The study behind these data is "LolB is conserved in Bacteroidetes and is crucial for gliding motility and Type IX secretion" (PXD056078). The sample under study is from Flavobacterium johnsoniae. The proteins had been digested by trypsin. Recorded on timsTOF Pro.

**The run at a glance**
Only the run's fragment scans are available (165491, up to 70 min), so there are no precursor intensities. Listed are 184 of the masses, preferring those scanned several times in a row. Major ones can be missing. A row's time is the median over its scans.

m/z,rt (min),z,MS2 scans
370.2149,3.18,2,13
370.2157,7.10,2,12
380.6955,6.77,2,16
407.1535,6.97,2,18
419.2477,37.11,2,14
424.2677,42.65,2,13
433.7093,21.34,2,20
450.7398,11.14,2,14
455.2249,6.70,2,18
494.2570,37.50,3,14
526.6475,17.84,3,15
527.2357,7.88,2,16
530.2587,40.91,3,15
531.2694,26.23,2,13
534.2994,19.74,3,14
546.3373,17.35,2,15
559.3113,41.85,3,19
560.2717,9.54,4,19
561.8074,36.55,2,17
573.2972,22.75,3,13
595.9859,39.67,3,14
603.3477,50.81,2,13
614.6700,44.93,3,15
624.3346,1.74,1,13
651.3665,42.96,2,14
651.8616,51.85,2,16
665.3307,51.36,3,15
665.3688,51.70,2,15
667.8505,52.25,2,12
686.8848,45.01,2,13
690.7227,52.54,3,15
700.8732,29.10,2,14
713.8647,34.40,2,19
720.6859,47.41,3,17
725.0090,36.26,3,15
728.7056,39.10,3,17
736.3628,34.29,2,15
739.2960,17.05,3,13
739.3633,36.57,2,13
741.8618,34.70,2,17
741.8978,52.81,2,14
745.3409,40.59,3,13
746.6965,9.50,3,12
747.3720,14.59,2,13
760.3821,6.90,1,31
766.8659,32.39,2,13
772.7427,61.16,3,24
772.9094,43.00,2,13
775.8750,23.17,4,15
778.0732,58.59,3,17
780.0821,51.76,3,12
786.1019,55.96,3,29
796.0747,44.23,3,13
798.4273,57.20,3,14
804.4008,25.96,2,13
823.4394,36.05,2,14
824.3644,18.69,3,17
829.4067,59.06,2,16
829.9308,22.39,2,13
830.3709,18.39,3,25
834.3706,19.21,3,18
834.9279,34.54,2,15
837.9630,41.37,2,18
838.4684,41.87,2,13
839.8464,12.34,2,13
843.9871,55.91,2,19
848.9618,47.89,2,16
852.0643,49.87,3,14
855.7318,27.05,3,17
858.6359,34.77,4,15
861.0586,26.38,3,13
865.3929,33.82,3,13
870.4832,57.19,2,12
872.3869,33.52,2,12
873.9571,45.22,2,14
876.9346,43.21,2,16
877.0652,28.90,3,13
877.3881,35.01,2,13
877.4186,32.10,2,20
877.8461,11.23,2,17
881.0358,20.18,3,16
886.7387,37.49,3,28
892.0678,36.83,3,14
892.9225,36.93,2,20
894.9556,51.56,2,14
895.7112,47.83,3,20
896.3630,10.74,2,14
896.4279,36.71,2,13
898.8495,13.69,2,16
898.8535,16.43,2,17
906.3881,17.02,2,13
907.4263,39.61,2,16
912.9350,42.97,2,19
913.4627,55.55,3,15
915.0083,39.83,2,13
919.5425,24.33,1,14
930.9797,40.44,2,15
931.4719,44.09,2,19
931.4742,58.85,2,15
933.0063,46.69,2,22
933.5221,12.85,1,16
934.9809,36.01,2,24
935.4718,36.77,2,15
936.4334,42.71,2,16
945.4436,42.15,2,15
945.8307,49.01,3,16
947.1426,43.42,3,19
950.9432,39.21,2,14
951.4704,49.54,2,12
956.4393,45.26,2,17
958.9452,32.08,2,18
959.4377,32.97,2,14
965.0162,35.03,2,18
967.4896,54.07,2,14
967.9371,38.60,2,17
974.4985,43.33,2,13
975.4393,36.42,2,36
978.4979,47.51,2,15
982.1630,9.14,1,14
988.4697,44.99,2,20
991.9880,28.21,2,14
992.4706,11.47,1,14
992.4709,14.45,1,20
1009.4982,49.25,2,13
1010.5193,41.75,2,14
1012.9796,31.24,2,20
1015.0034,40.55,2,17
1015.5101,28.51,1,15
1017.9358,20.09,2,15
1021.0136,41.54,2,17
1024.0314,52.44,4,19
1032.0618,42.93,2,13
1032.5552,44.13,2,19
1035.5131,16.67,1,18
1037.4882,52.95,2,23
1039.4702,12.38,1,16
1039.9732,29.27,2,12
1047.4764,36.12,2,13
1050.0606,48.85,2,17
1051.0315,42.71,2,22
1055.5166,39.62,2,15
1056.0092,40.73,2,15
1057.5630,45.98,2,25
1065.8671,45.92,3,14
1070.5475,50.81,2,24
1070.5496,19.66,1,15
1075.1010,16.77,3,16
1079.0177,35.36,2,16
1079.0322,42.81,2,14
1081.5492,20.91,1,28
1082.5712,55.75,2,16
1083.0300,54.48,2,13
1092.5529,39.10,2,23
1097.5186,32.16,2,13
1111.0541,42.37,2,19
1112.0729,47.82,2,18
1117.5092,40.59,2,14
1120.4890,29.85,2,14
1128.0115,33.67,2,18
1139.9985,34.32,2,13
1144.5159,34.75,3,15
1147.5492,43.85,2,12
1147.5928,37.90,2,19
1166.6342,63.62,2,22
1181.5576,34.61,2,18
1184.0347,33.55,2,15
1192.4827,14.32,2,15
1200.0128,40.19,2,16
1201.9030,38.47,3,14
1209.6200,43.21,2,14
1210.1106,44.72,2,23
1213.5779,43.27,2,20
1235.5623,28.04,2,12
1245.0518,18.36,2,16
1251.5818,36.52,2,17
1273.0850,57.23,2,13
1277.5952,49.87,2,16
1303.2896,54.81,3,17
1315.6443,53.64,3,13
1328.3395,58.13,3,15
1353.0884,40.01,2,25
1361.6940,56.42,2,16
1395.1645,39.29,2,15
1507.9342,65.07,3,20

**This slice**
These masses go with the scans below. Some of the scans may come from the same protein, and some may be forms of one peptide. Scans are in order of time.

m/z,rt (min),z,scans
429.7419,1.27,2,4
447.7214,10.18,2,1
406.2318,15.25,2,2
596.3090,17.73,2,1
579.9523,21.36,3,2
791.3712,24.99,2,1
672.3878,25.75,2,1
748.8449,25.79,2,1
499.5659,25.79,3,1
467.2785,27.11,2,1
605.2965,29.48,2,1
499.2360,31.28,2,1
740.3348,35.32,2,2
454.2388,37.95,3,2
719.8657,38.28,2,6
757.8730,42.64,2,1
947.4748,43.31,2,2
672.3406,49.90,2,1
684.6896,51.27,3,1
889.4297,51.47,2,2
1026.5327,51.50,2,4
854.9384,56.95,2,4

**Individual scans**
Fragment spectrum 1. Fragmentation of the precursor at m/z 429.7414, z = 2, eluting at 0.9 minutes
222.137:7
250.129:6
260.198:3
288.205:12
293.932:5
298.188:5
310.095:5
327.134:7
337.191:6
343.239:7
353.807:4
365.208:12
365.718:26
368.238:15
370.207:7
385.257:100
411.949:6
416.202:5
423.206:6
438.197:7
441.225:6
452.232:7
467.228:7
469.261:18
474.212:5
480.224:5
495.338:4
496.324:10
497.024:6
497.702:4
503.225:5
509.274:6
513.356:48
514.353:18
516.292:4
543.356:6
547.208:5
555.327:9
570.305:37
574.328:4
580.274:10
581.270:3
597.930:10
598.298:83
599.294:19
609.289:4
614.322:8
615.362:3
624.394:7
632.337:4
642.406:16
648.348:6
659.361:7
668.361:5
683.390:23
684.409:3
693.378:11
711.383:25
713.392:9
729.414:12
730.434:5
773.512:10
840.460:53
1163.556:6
Best hit: ESEKPLR
Probability correct: 98%
Could also be: nothing close
Source protein: Type I restriction enzyme endonuclease subunit (Fjoh_4396, A5FBL4)
Fragment matches: 288.205 y2, 385.257 y3, 513.356 y4, 642.406 y5, 729.414 y6, 474.212 b4, 496.324 y4-NH3, 624.394 y5-H2O

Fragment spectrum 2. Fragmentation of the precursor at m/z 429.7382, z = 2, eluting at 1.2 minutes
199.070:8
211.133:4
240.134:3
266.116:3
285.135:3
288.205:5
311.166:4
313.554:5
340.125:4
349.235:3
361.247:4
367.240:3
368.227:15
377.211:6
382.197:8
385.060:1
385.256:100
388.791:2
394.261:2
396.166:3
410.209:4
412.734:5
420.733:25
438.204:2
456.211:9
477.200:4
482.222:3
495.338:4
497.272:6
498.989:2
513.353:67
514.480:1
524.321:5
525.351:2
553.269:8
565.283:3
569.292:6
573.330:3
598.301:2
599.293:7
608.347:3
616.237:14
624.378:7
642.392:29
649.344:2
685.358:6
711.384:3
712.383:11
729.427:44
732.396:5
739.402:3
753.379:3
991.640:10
Same precursor as scan 1 and at about the same time. Recurring here: that scan's y2, y3, y4, y5 and y6.
Best hit: ESEKPLR
Probability correct: 99%
Could also be: nothing close
Source protein: Type I restriction enzyme endonuclease subunit (Fjoh_4396, A5FBL4)
Fragment matches: 288.205 y2, 385.256 y3, 513.353 y4, 642.392 y5, 729.427 y6, 368.227 y3-NH3, 495.338 y4-H2O, 624.378 y5-H2O, 199.070 b2-H2O, 456.211 b4-H2O, 553.269 b5-H2O, 420.733 p-H2O^2

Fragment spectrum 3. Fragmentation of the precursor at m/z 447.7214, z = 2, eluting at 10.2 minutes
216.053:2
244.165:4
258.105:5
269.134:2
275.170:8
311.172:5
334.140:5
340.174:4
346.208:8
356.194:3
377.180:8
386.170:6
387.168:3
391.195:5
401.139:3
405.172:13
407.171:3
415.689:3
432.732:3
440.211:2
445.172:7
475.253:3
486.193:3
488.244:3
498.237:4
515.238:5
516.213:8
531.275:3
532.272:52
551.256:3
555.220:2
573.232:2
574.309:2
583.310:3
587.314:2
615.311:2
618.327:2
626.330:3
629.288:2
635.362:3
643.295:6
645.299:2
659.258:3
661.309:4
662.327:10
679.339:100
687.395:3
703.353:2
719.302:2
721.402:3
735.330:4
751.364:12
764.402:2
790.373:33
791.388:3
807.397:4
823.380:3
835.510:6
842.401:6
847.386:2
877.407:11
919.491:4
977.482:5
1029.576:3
Best hit: SQFGEAQK
Probability correct: 99%
Could also be: nothing close
Source protein: Type I restriction enzyme endonuclease subunit (Fjoh_4396, A5FBL4)
Fragment matches: 275.170 y2, 346.208 y3, 475.253 y4, 532.272 y5, 679.339 y6, 340.174 y6^2, 807.397 y7, 790.373 y7-NH3, 334.140 int(FGE)

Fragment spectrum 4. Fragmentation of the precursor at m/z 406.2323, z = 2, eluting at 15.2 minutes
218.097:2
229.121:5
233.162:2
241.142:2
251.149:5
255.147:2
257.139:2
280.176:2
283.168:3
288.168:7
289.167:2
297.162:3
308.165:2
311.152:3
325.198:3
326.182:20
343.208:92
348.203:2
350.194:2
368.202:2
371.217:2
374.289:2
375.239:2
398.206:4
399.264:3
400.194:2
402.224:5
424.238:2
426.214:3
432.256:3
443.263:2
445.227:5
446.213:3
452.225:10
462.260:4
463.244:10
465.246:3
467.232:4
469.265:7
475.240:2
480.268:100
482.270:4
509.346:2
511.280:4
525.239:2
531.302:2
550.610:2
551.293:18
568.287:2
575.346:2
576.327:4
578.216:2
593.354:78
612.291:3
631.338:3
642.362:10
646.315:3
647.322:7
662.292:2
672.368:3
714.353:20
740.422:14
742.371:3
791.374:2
Best hit: AFLHPAR
Probability correct: 99%
Could also be: nothing close
Source protein: Type I restriction enzyme endonuclease subunit (Fjoh_4396, A5FBL4)
Fragment matches: 343.208 y3, 480.268 y4, 593.354 y5, 740.422 y6, 325.198 y3-H2O, 326.182 y3-NH3, 462.260 y4-H2O, 463.244 y4-NH3, 576.327 y5-NH3, 251.149 int(LH), 348.203 int(LHP)

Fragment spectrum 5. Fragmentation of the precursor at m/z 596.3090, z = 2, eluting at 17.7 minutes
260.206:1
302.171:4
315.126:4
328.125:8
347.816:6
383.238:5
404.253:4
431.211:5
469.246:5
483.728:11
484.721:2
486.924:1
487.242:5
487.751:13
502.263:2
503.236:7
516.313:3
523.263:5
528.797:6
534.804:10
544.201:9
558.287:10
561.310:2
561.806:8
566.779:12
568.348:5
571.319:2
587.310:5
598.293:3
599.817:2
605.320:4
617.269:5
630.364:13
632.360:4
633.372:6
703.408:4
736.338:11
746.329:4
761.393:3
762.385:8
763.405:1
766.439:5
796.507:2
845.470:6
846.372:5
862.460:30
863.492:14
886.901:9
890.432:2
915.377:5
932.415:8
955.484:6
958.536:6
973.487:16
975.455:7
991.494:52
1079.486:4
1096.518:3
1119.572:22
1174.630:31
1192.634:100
Best hit: SIETEIDEKK
Probability correct: 99%
Could also be: nothing close
Source protein: Type I restriction enzyme endonuclease subunit (Fjoh_4396, A5FBL4)
Fragment matches: 404.253 y3, 632.360 y5, 761.393 y6, 862.460 y7, 991.494 y8, 431.211 b4, 523.263 b9^2, 973.487 y8-H2O, 487.242 y8-H2O^2, 302.171 a3, 587.310 p-H2O^2

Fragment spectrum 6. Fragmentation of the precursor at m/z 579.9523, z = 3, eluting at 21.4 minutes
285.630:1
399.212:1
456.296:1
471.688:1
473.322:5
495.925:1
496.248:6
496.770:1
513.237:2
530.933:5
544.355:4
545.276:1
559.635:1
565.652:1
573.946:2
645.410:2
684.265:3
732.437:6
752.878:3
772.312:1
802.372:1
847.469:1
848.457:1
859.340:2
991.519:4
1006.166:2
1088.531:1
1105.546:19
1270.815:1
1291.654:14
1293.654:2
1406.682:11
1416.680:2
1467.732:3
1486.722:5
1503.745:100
Best hit: FSPDSVNGSDSTAGLKR
Probability correct: 99%
Could also be: nothing close
Source protein: Type I restriction enzyme endonuclease subunit (Fjoh_4396, A5FBL4)
Fragment matches: 473.322 y4, 544.355 y5, 645.410 y6, 732.437 y7, 847.469 y8, 991.519 y10, 1105.546 y11, 1291.654 y13, 1406.682 y14, 1503.745 y15, 530.933 y16^3, 456.296 y4-NH3, 1088.531 y11-NH3, 1486.722 y15-NH3, 573.946 p-H2O^3

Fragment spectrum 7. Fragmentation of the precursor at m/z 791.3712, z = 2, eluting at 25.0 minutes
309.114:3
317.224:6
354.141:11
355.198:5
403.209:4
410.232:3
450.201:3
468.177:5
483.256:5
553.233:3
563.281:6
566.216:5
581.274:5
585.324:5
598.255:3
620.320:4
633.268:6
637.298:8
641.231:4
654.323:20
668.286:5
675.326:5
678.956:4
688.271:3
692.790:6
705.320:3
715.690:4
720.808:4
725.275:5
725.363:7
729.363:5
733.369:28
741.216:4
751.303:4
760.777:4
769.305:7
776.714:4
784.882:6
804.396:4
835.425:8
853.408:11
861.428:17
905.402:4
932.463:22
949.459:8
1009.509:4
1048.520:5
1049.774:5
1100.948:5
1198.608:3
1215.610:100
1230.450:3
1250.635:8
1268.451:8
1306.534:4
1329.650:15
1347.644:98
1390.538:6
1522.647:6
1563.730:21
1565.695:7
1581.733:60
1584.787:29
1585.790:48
Against scan 6, this peptide measures about 156.11 Da lighter. Shifted by that mass: that scan's y4 to 317.224 (y3 here), y10 to 835.425 (y9 here), y11 to 949.459 (y10 here), y15 to 1347.644 (y14 here).
Best hit: FSPDSVNGSDSTAGLK
Probability correct: 90%
Could also be: nothing close
Source protein: Type I restriction enzyme endonuclease subunit (Fjoh_4396, A5FBL4)
Fragment matches: 317.224 y3, 835.425 y9, 949.459 y10, 1048.520 y11, 1347.644 y14, 1329.650 y14-H2O

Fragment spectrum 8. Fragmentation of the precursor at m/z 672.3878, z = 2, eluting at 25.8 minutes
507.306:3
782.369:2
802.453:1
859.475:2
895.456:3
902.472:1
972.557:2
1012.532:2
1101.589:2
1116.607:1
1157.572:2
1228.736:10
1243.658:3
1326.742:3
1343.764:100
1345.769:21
Best hit: DKATLIEEIRR
Probability correct: 60%
Could also be: nothing close
Source protein: Type I restriction enzyme endonuclease subunit (Fjoh_4396, A5FBL4), if the peptide is right
Fragment matches: 1228.736 y10, 1343.764 p

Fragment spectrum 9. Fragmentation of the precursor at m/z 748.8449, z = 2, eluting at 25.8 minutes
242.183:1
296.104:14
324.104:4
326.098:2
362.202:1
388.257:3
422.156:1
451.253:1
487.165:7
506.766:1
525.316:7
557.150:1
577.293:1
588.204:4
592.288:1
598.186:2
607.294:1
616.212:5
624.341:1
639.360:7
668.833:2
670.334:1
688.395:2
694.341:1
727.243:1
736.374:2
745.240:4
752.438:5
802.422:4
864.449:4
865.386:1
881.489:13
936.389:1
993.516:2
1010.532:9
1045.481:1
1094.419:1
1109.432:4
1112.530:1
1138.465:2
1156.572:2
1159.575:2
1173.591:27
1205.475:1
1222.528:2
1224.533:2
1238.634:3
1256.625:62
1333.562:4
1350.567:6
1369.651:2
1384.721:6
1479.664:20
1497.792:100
Best hit: C(cam)YYEELNHLQK
Probability correct: 99%
Could also be: nothing close
Source protein: Type I restriction enzyme endonuclease subunit (Fjoh_4396, A5FBL4)
Fragment matches: 388.257 y3, 525.316 y4, 639.360 y5, 752.438 y6, 881.489 y7, 1010.532 y8, 1173.591 y9, 668.833 y10^2, 324.104 b2, 487.165 b3, 616.212 b4, 745.240 b5, 1109.432 b8, 1222.528 b9, 1350.567 b10, 864.449 y7-NH3, 993.516 y8-NH3, 1156.572 y9-NH3, 727.243 b5-H2O, 1205.475 b9-NH3, 1333.562 b10-NH3, 296.104 a2, 422.156 int(YEE)
Probably co-isolated: IKPEEVDHYIVR (2+), giving 802.422 y6, 1159.575 y9, 1256.625 y10, 1384.721 y11

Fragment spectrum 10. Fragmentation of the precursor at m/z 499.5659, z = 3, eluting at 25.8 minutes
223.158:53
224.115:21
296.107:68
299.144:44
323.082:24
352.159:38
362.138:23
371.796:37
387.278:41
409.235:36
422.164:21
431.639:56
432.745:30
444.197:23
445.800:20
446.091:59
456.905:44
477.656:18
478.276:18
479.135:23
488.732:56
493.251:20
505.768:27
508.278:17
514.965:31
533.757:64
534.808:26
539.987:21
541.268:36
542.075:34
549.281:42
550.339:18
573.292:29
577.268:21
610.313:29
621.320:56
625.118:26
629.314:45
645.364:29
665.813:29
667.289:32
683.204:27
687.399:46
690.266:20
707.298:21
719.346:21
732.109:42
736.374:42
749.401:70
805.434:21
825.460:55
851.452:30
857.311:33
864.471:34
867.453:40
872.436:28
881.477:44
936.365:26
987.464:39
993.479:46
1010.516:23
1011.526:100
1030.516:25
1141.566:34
Best hit: C(cam)YYEELNHLQK
Probability correct: 60%
Could also be: nothing close
Source protein: Type I restriction enzyme endonuclease subunit (Fjoh_4396, A5FBL4), if the peptide is right
Fragment matches: 881.477 y7, 1010.516 y8, 505.768 y8^2, 508.278 y4-NH3, 864.471 y7-NH3, 667.289 b10-NH3^2, 296.107 a2

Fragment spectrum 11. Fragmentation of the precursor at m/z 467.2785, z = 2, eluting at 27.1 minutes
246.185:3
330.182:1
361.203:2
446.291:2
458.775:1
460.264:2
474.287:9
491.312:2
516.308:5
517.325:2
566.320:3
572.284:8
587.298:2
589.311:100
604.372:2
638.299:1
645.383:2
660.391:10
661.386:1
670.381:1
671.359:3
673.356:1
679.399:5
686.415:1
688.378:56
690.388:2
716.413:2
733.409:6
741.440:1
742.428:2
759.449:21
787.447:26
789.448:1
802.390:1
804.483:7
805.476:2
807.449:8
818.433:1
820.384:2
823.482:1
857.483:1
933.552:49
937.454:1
Best hit: RGFIDVVK
Probability correct: 99%
Could also be: nothing close
Source protein: Type I restriction enzyme endonuclease subunit (Fjoh_4396, A5FBL4)
Fragment matches: 246.185 y2, 361.203 b3, 474.287 b4, 589.311 b5, 688.378 b6, 787.447 b7, 759.449 y7-H2O, 572.284 b5-NH3, 670.381 b6-H2O, 671.359 b6-NH3, 446.291 a4, 660.391 a6, 458.775 p-NH3^2, 933.552 p

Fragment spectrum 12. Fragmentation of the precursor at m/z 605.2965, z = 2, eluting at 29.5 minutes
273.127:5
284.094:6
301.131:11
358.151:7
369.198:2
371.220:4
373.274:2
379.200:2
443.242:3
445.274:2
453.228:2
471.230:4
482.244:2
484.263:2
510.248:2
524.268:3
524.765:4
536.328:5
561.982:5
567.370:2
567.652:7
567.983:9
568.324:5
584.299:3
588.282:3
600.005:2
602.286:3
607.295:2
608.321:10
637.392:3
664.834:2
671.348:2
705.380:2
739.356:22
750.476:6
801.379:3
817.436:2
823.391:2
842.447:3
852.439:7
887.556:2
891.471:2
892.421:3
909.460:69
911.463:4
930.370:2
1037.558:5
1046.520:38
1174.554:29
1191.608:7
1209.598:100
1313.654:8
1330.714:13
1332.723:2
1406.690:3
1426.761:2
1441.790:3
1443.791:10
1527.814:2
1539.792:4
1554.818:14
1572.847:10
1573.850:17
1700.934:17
Best hit: YHGLMQAFSR
Probability correct: 99%
Could also be: nothing close
Source protein: Type I restriction enzyme endonuclease subunit (Fjoh_4396, A5FBL4)
Fragment matches: 608.321 y5, 739.356 y6, 852.439 y7, 909.460 y8, 1046.520 y9, 301.131 b2, 358.151 b3, 471.230 b4, 602.286 b5, 801.379 b7, 892.421 y8-NH3, 453.228 b4-H2O, 443.242 a4

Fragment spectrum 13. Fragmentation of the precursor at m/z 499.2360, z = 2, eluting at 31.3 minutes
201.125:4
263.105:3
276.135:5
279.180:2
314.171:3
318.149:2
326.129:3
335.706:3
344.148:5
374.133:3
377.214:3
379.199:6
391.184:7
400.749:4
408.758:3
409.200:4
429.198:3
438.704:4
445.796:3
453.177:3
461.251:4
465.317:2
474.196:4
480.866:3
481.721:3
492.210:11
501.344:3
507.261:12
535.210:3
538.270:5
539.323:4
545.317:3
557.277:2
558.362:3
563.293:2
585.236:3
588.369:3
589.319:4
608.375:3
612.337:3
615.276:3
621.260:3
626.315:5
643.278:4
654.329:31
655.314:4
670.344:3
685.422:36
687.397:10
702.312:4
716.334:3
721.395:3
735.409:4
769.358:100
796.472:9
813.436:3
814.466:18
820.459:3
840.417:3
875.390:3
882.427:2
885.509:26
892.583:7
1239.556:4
Best hit: DLDFQTMK
Probability correct: 99%
Could also be: nothing close
Source protein: Type I restriction enzyme endonuclease subunit (Fjoh_4396, A5FBL4)
Fragment matches: 379.199 y3, 507.261 y4, 654.329 y5, 769.358 y6, 882.427 y7, 344.148 b3, 326.129 b3-H2O, 702.312 b6-H2O, 201.125 a2, 492.210 int(DFQT)

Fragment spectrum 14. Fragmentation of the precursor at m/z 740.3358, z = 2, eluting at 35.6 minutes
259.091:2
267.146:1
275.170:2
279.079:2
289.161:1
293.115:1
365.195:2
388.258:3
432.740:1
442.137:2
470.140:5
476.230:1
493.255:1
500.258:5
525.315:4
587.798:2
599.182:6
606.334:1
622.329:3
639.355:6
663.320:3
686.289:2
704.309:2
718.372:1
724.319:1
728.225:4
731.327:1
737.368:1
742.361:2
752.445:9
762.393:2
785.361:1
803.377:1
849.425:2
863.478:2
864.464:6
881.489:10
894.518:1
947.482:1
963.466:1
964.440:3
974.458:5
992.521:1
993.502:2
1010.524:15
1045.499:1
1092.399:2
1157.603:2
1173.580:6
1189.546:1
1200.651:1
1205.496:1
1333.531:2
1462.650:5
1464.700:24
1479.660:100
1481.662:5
Compared with scan 9, this peptide measures about 17.02 Da lighter. The peaks in common include scan 9's y3, y4, y5, y6, y7, y8 and y9. Shifted by that mass: that scan's b3 to 470.140, b4 to 599.182, b5 to 728.225, b8 to 1092.399, b9 to 1205.496.
Best hit: C(pyrocam)YYEELNHLQK
Probability correct: 75%
Could also be: nothing close
Source protein: Type I restriction enzyme endonuclease subunit (Fjoh_4396, A5FBL4), if the peptide is right
Fragment matches: 275.170 y2, 388.258 y3, 525.315 y4, 639.355 y5, 752.445 y6, 881.489 y7, 1010.524 y8, 1173.580 y9, 470.140 b3, 599.182 b4, 728.225 b5, 1092.399 b8, 1205.496 b9, 1333.531 b10, 622.329 y5-NH3, 863.478 y7-H2O, 864.464 y7-NH3, 432.740 y7-NH3^2, 992.521 y8-H2O, 993.502 y8-NH3, 279.079 a2, 442.137 a3, 731.327 p-H2O^2, 1479.660 p, 365.195 int(LNH), 493.255 int(NHLQ)

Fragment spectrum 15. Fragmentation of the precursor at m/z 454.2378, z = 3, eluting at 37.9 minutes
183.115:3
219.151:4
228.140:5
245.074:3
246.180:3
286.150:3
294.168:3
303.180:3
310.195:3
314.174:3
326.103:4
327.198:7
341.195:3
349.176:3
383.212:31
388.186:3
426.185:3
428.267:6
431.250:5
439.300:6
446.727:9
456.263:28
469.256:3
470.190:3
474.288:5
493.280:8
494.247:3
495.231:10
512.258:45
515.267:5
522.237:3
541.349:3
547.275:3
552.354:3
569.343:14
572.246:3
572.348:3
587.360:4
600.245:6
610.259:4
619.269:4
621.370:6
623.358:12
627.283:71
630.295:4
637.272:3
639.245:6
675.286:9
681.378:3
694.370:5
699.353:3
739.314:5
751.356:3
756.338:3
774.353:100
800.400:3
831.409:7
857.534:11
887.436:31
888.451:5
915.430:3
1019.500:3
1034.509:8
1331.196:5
Best hit: QVVFIFDEAHR
Probability correct: 99%
Could also be: nothing close
Source protein: Type I restriction enzyme endonuclease subunit (Fjoh_4396, A5FBL4)
Fragment matches: 383.212 y3, 512.258 y4, 627.283 y5, 774.353 y6, 887.436 y7, 1034.509 y8, 327.198 b3, 587.360 b5, 294.168 y2-H2O, 494.247 y4-H2O, 495.231 y4-NH3, 610.259 y5-NH3, 756.338 y6-H2O, 456.263 b4-H2O, 569.343 b5-H2O

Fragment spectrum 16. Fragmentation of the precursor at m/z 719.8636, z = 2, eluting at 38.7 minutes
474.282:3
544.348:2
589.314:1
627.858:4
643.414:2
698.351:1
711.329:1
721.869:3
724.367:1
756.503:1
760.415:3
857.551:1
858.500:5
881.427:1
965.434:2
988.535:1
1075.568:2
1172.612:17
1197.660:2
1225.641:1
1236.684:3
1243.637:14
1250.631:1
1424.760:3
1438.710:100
Best hit: STYNDIRDWLR
Probability correct: 90%
Could also be: nothing close
Source protein: Type I restriction enzyme endonuclease subunit (Fjoh_4396, A5FBL4)
Fragment matches: 474.282 y3, 589.314 y4, 858.500 y6, 1250.631 y9, 965.434 b8, 1438.710 p

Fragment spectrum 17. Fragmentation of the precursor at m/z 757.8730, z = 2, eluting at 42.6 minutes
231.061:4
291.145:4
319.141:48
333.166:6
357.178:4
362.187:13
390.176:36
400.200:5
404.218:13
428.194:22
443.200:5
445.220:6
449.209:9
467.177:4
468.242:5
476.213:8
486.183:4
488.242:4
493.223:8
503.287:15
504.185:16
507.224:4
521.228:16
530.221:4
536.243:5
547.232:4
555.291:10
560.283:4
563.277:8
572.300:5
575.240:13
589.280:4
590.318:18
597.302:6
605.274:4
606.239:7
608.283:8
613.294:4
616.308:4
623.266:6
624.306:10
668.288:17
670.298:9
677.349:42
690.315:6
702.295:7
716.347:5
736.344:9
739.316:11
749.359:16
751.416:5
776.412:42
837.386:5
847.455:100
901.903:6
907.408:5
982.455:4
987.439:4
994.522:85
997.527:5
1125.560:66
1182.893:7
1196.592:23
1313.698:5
Best hit: GFNAMFAVSSVDAAK
Probability correct: 99%
Could also be: nothing close
Source protein: Type I restriction enzyme endonuclease subunit (Fjoh_4396, A5FBL4)
Fragment matches: 404.218 y4, 503.287 y5, 590.318 y6, 677.349 y7, 776.412 y8, 847.455 y9, 994.522 y10, 1125.560 y11, 563.277 y11^2, 1196.592 y12, 319.141 b3, 390.176 b4, 521.228 b5, 668.288 b6, 739.316 b7, 572.300 y6-H2O, 504.185 b5-NH3, 907.408 b9-H2O, 291.145 a3, 493.223 a5, 749.359 p-NH3^2, 357.178 int(VDAA)

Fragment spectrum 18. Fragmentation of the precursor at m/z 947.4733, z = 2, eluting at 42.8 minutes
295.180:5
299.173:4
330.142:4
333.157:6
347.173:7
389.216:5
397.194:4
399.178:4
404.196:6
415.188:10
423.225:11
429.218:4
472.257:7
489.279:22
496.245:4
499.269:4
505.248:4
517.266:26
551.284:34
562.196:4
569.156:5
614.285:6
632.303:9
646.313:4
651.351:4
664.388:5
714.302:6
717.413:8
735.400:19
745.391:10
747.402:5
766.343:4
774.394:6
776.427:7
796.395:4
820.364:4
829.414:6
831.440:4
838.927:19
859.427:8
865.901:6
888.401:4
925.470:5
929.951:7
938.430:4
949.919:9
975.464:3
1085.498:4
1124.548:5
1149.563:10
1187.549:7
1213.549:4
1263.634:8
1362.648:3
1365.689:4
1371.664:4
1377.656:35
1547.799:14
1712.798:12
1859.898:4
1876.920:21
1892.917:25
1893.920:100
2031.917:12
Best hit: AFQGIDLNDGQAIQEFK
Probability correct: 99%
Could also be: nothing close
Source protein: Type I restriction enzyme endonuclease subunit (Fjoh_4396, A5FBL4)
Fragment matches: 423.225 y3, 551.284 y4, 735.400 y6, 1149.563 y10, 1377.656 y12, 1547.799 y14, 774.394 y14^2, 347.173 b3, 404.196 b4, 632.303 b6, 745.391 b7, 859.427 b8, 829.414 y15-H2O^2, 330.142 b3-NH3, 499.269 b5-H2O, 614.285 b6-H2O, 1213.549 b12-NH3, 831.440 a8, 299.173 int(QGI), 333.157 int(FQG)

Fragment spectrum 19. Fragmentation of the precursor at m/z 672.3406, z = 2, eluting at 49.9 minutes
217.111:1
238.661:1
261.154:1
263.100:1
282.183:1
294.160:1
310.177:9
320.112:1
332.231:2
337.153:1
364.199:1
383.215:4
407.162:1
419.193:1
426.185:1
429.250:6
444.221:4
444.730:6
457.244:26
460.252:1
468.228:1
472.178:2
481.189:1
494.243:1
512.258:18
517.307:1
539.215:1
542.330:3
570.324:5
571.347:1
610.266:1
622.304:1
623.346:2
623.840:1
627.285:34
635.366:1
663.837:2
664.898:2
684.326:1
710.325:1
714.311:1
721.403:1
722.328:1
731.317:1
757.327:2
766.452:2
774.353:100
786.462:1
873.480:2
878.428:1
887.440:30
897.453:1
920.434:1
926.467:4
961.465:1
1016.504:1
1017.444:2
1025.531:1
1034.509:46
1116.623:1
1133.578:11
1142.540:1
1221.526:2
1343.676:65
Against scan 15, the neutral mass is about 17.02 Da lighter. Shared peaks include that scan's y3, y4, y5, y6, y7 and y8. Moved by the same mass: scan 15's b3 to 310.177, b5 to 570.324.
Best hit: (pyro)-QVVFIFDEAHR
Probability correct: 99%
Could also be: nothing close
Source protein: Type I restriction enzyme endonuclease subunit (Fjoh_4396, A5FBL4)
Fragment matches: 383.215 y3, 512.258 y4, 627.285 y5, 774.353 y6, 887.440 y7, 444.221 y7^2, 1034.509 y8, 1133.578 y9, 310.177 b3, 457.244 b4, 570.324 b5, 961.465 b8, 494.243 y4-H2O, 610.266 y5-NH3, 757.327 y6-NH3, 1016.504 y8-H2O, 282.183 a3, 429.250 a4, 542.330 a5, 663.837 p-NH3^2, 1343.676 p

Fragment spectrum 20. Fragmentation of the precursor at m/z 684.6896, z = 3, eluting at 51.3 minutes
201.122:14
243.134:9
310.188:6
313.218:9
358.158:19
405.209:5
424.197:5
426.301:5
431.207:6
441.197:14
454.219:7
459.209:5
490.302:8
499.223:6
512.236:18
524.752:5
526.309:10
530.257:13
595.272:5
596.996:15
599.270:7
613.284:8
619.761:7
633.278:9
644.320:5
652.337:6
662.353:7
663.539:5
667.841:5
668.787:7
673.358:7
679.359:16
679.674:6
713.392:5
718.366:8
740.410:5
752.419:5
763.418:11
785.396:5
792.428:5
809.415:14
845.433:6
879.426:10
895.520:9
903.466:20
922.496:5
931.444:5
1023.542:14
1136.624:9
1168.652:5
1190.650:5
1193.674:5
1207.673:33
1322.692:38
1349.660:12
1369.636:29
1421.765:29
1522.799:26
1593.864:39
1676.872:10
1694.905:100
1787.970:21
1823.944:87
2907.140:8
Best hit: DLETATVDAITLFGDKNTK
Probability correct: 99%
Could also be: nothing close
Source protein: Type I restriction enzyme endonuclease subunit (Fjoh_4396, A5FBL4)
Fragment matches: 490.302 y4, 662.353 y6, 809.415 y7, 405.209 y7^2, 922.496 y8, 1023.542 y9, 1136.624 y10, 1207.673 y11, 1322.692 y12, 1421.765 y13, 1522.799 y14, 1593.864 y15, 1694.905 y16, 1823.944 y17, 358.158 b3, 459.209 b4, 1190.650 y11-NH3, 1676.872 y16-H2O, 903.466 y17-H2O^2, 441.197 b4-H2O, 512.236 b5-H2O, 613.284 b6-H2O, 201.122 a2, 243.134 int(LE)

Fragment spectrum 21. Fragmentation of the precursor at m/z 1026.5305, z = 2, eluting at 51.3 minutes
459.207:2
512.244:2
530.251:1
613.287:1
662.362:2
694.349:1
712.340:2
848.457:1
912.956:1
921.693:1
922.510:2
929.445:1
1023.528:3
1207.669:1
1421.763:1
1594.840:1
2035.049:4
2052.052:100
The same neutral mass as scan 20, at another charge and at about the same time. Recurring here: scan 20's b4, y8, y9, y11 and y13.
Best hit: DLETATVDAITLFGDKNTK
Probability correct: 90%
Could also be: nothing close
Source protein: Type I restriction enzyme endonuclease subunit (Fjoh_4396, A5FBL4)
Fragment matches: 922.510 y8, 1023.528 y9, 1207.669 y11, 1421.763 y13, 459.207 b4, 530.251 b5, 512.244 b5-H2O, 613.287 b6-H2O, 712.340 b7-H2O, 2052.052 p

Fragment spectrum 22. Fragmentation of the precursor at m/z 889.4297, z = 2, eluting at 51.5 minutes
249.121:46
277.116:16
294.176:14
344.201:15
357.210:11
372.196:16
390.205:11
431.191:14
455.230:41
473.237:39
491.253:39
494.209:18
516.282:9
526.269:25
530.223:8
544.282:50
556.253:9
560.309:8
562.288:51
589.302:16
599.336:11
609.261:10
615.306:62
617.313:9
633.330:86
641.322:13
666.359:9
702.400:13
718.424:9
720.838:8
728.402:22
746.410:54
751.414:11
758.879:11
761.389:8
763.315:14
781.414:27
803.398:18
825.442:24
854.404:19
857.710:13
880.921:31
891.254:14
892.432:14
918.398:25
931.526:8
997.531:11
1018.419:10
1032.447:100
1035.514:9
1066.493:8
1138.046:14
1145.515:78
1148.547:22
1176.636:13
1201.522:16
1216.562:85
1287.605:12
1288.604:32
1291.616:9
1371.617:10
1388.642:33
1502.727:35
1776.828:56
Best hit: EFLTAAINDYNTMFK
Probability correct: 99%
Could also be: nothing close
Source protein: Type I restriction enzyme endonuclease subunit (Fjoh_4396, A5FBL4)
Fragment matches: 294.176 y2, 526.269 y4, 918.398 y7, 1032.447 y8, 1145.515 y9, 1216.562 y10, 1287.605 y11, 1388.642 y12, 277.116 b2, 390.205 b3, 491.253 b4, 562.288 b5, 633.330 b6, 746.410 b7, 1371.617 y12-NH3, 372.196 b3-H2O, 473.237 b4-H2O, 544.282 b5-H2O, 615.306 b6-H2O, 728.402 b7-H2O, 249.121 a2, 880.921 p-NH3^2, 494.209 int(NTMF)

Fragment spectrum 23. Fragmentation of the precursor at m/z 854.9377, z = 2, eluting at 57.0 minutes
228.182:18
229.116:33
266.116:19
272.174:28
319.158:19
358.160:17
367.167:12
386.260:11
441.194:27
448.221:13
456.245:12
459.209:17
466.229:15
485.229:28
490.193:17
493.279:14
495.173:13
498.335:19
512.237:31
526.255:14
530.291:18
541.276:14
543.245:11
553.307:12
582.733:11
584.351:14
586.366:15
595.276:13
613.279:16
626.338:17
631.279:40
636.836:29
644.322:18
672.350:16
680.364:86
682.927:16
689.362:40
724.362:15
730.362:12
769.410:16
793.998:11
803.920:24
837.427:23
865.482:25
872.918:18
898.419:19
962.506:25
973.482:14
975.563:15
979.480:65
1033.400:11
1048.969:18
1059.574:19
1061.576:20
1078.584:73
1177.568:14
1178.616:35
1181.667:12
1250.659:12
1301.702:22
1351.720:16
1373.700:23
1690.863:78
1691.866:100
Relative to scan 20, the neutral mass is about 343.19 Da lighter. Shared peaks include that scan's b3 and b4. Shifted by that mass: scan 20's y6 to 319.158 (y3 here), y7 to 466.229 (y4 here), y9 to 680.364 (y6 here), y13 to 1078.584 (y10 here), y15 to 1250.659 (y12 here).
Best hit: DLETATVDAITLFGDK
Probability correct: 99%
Could also be: nothing close
Source protein: Type I restriction enzyme endonuclease subunit (Fjoh_4396, A5FBL4)
Fragment matches: 319.158 y3, 466.229 y4, 680.364 y6, 1078.584 y10, 1250.659 y12, 1351.720 y13, 229.116 b2, 358.160 b3, 459.209 b4, 730.362 b7, 448.221 y4-H2O, 441.194 b4-H2O, 512.237 b5-H2O, 613.279 b6-H2O, 898.419 b9-H2O

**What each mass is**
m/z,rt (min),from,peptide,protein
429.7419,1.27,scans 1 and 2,ESEKPLR,Type I restriction enzyme endonuclease subunit (A5FBL4)
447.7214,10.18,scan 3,SQFGEAQK,Type I restriction enzyme endonuclease subunit (A5FBL4)
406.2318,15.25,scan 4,AFLHPAR,Type I restriction enzyme endonuclease subunit (A5FBL4)
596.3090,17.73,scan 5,SIETEIDEKK,Type I restriction enzyme endonuclease subunit (A5FBL4)
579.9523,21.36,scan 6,FSPDSVNGSDSTAGLKR,Type I restriction enzyme endonuclease subunit (A5FBL4)
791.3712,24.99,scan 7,FSPDSVNGSDSTAGLK,Type I restriction enzyme endonuclease subunit (A5FBL4)
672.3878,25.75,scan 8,DKATLIEEIRR (uncertain),"Type I restriction enzyme endonuclease subunit (A5FBL4), if the peptide is right"
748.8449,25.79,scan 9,C(cam)YYEELNHLQK,Type I restriction enzyme endonuclease subunit (A5FBL4)
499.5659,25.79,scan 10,C(cam)YYEELNHLQK (uncertain),"Type I restriction enzyme endonuclease subunit (A5FBL4), if the peptide is right"
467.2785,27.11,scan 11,RGFIDVVK,Type I restriction enzyme endonuclease subunit (A5FBL4)
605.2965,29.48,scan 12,YHGLMQAFSR,Type I restriction enzyme endonuclease subunit (A5FBL4)
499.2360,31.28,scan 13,DLDFQTMK,Type I restriction enzyme endonuclease subunit (A5FBL4)
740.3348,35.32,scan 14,C(pyrocam)YYEELNHLQK (uncertain),"Type I restriction enzyme endonuclease subunit (A5FBL4), if the peptide is right"
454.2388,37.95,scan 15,QVVFIFDEAHR,Type I restriction enzyme endonuclease subunit (A5FBL4)
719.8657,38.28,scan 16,STYNDIRDWLR,Type I restriction enzyme endonuclease subunit (A5FBL4)
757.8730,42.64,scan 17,GFNAMFAVSSVDAAK,Type I restriction enzyme endonuclease subunit (A5FBL4)
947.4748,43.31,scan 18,AFQGIDLNDGQAIQEFK,Type I restriction enzyme endonuclease subunit (A5FBL4)
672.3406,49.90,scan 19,(pyro)-QVVFIFDEAHR,Type I restriction enzyme endonuclease subunit (A5FBL4)
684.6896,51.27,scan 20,DLETATVDAITLFGDKNTK,Type I restriction enzyme endonuclease subunit (A5FBL4)
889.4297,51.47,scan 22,EFLTAAINDYNTMFK,Type I restriction enzyme endonuclease subunit (A5FBL4)
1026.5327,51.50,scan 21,DLETATVDAITLFGDKNTK,Type I restriction enzyme endonuclease subunit (A5FBL4)
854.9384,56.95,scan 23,DLETATVDAITLFGDK,Type I restriction enzyme endonuclease subunit (A5FBL4)

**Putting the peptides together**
- Scans 1, 2, 3, 4, 5, 6, 7, 9, 11, 12, 13, 15, 16, 17, 18, 19, 20, 21, 22 and 23: 17 peptides of Type I restriction enzyme endonuclease subunit (Fjoh_4396, A5FBL4). These scans cover residues 346-353, 358-374, 407-425, 494-503, 512-518, 543-575, 610-624, 679-688, 707-725, 750-757, 803-819 and 848-858 of its 1038 residues. Scans 8, 10 and 14 may belong here too.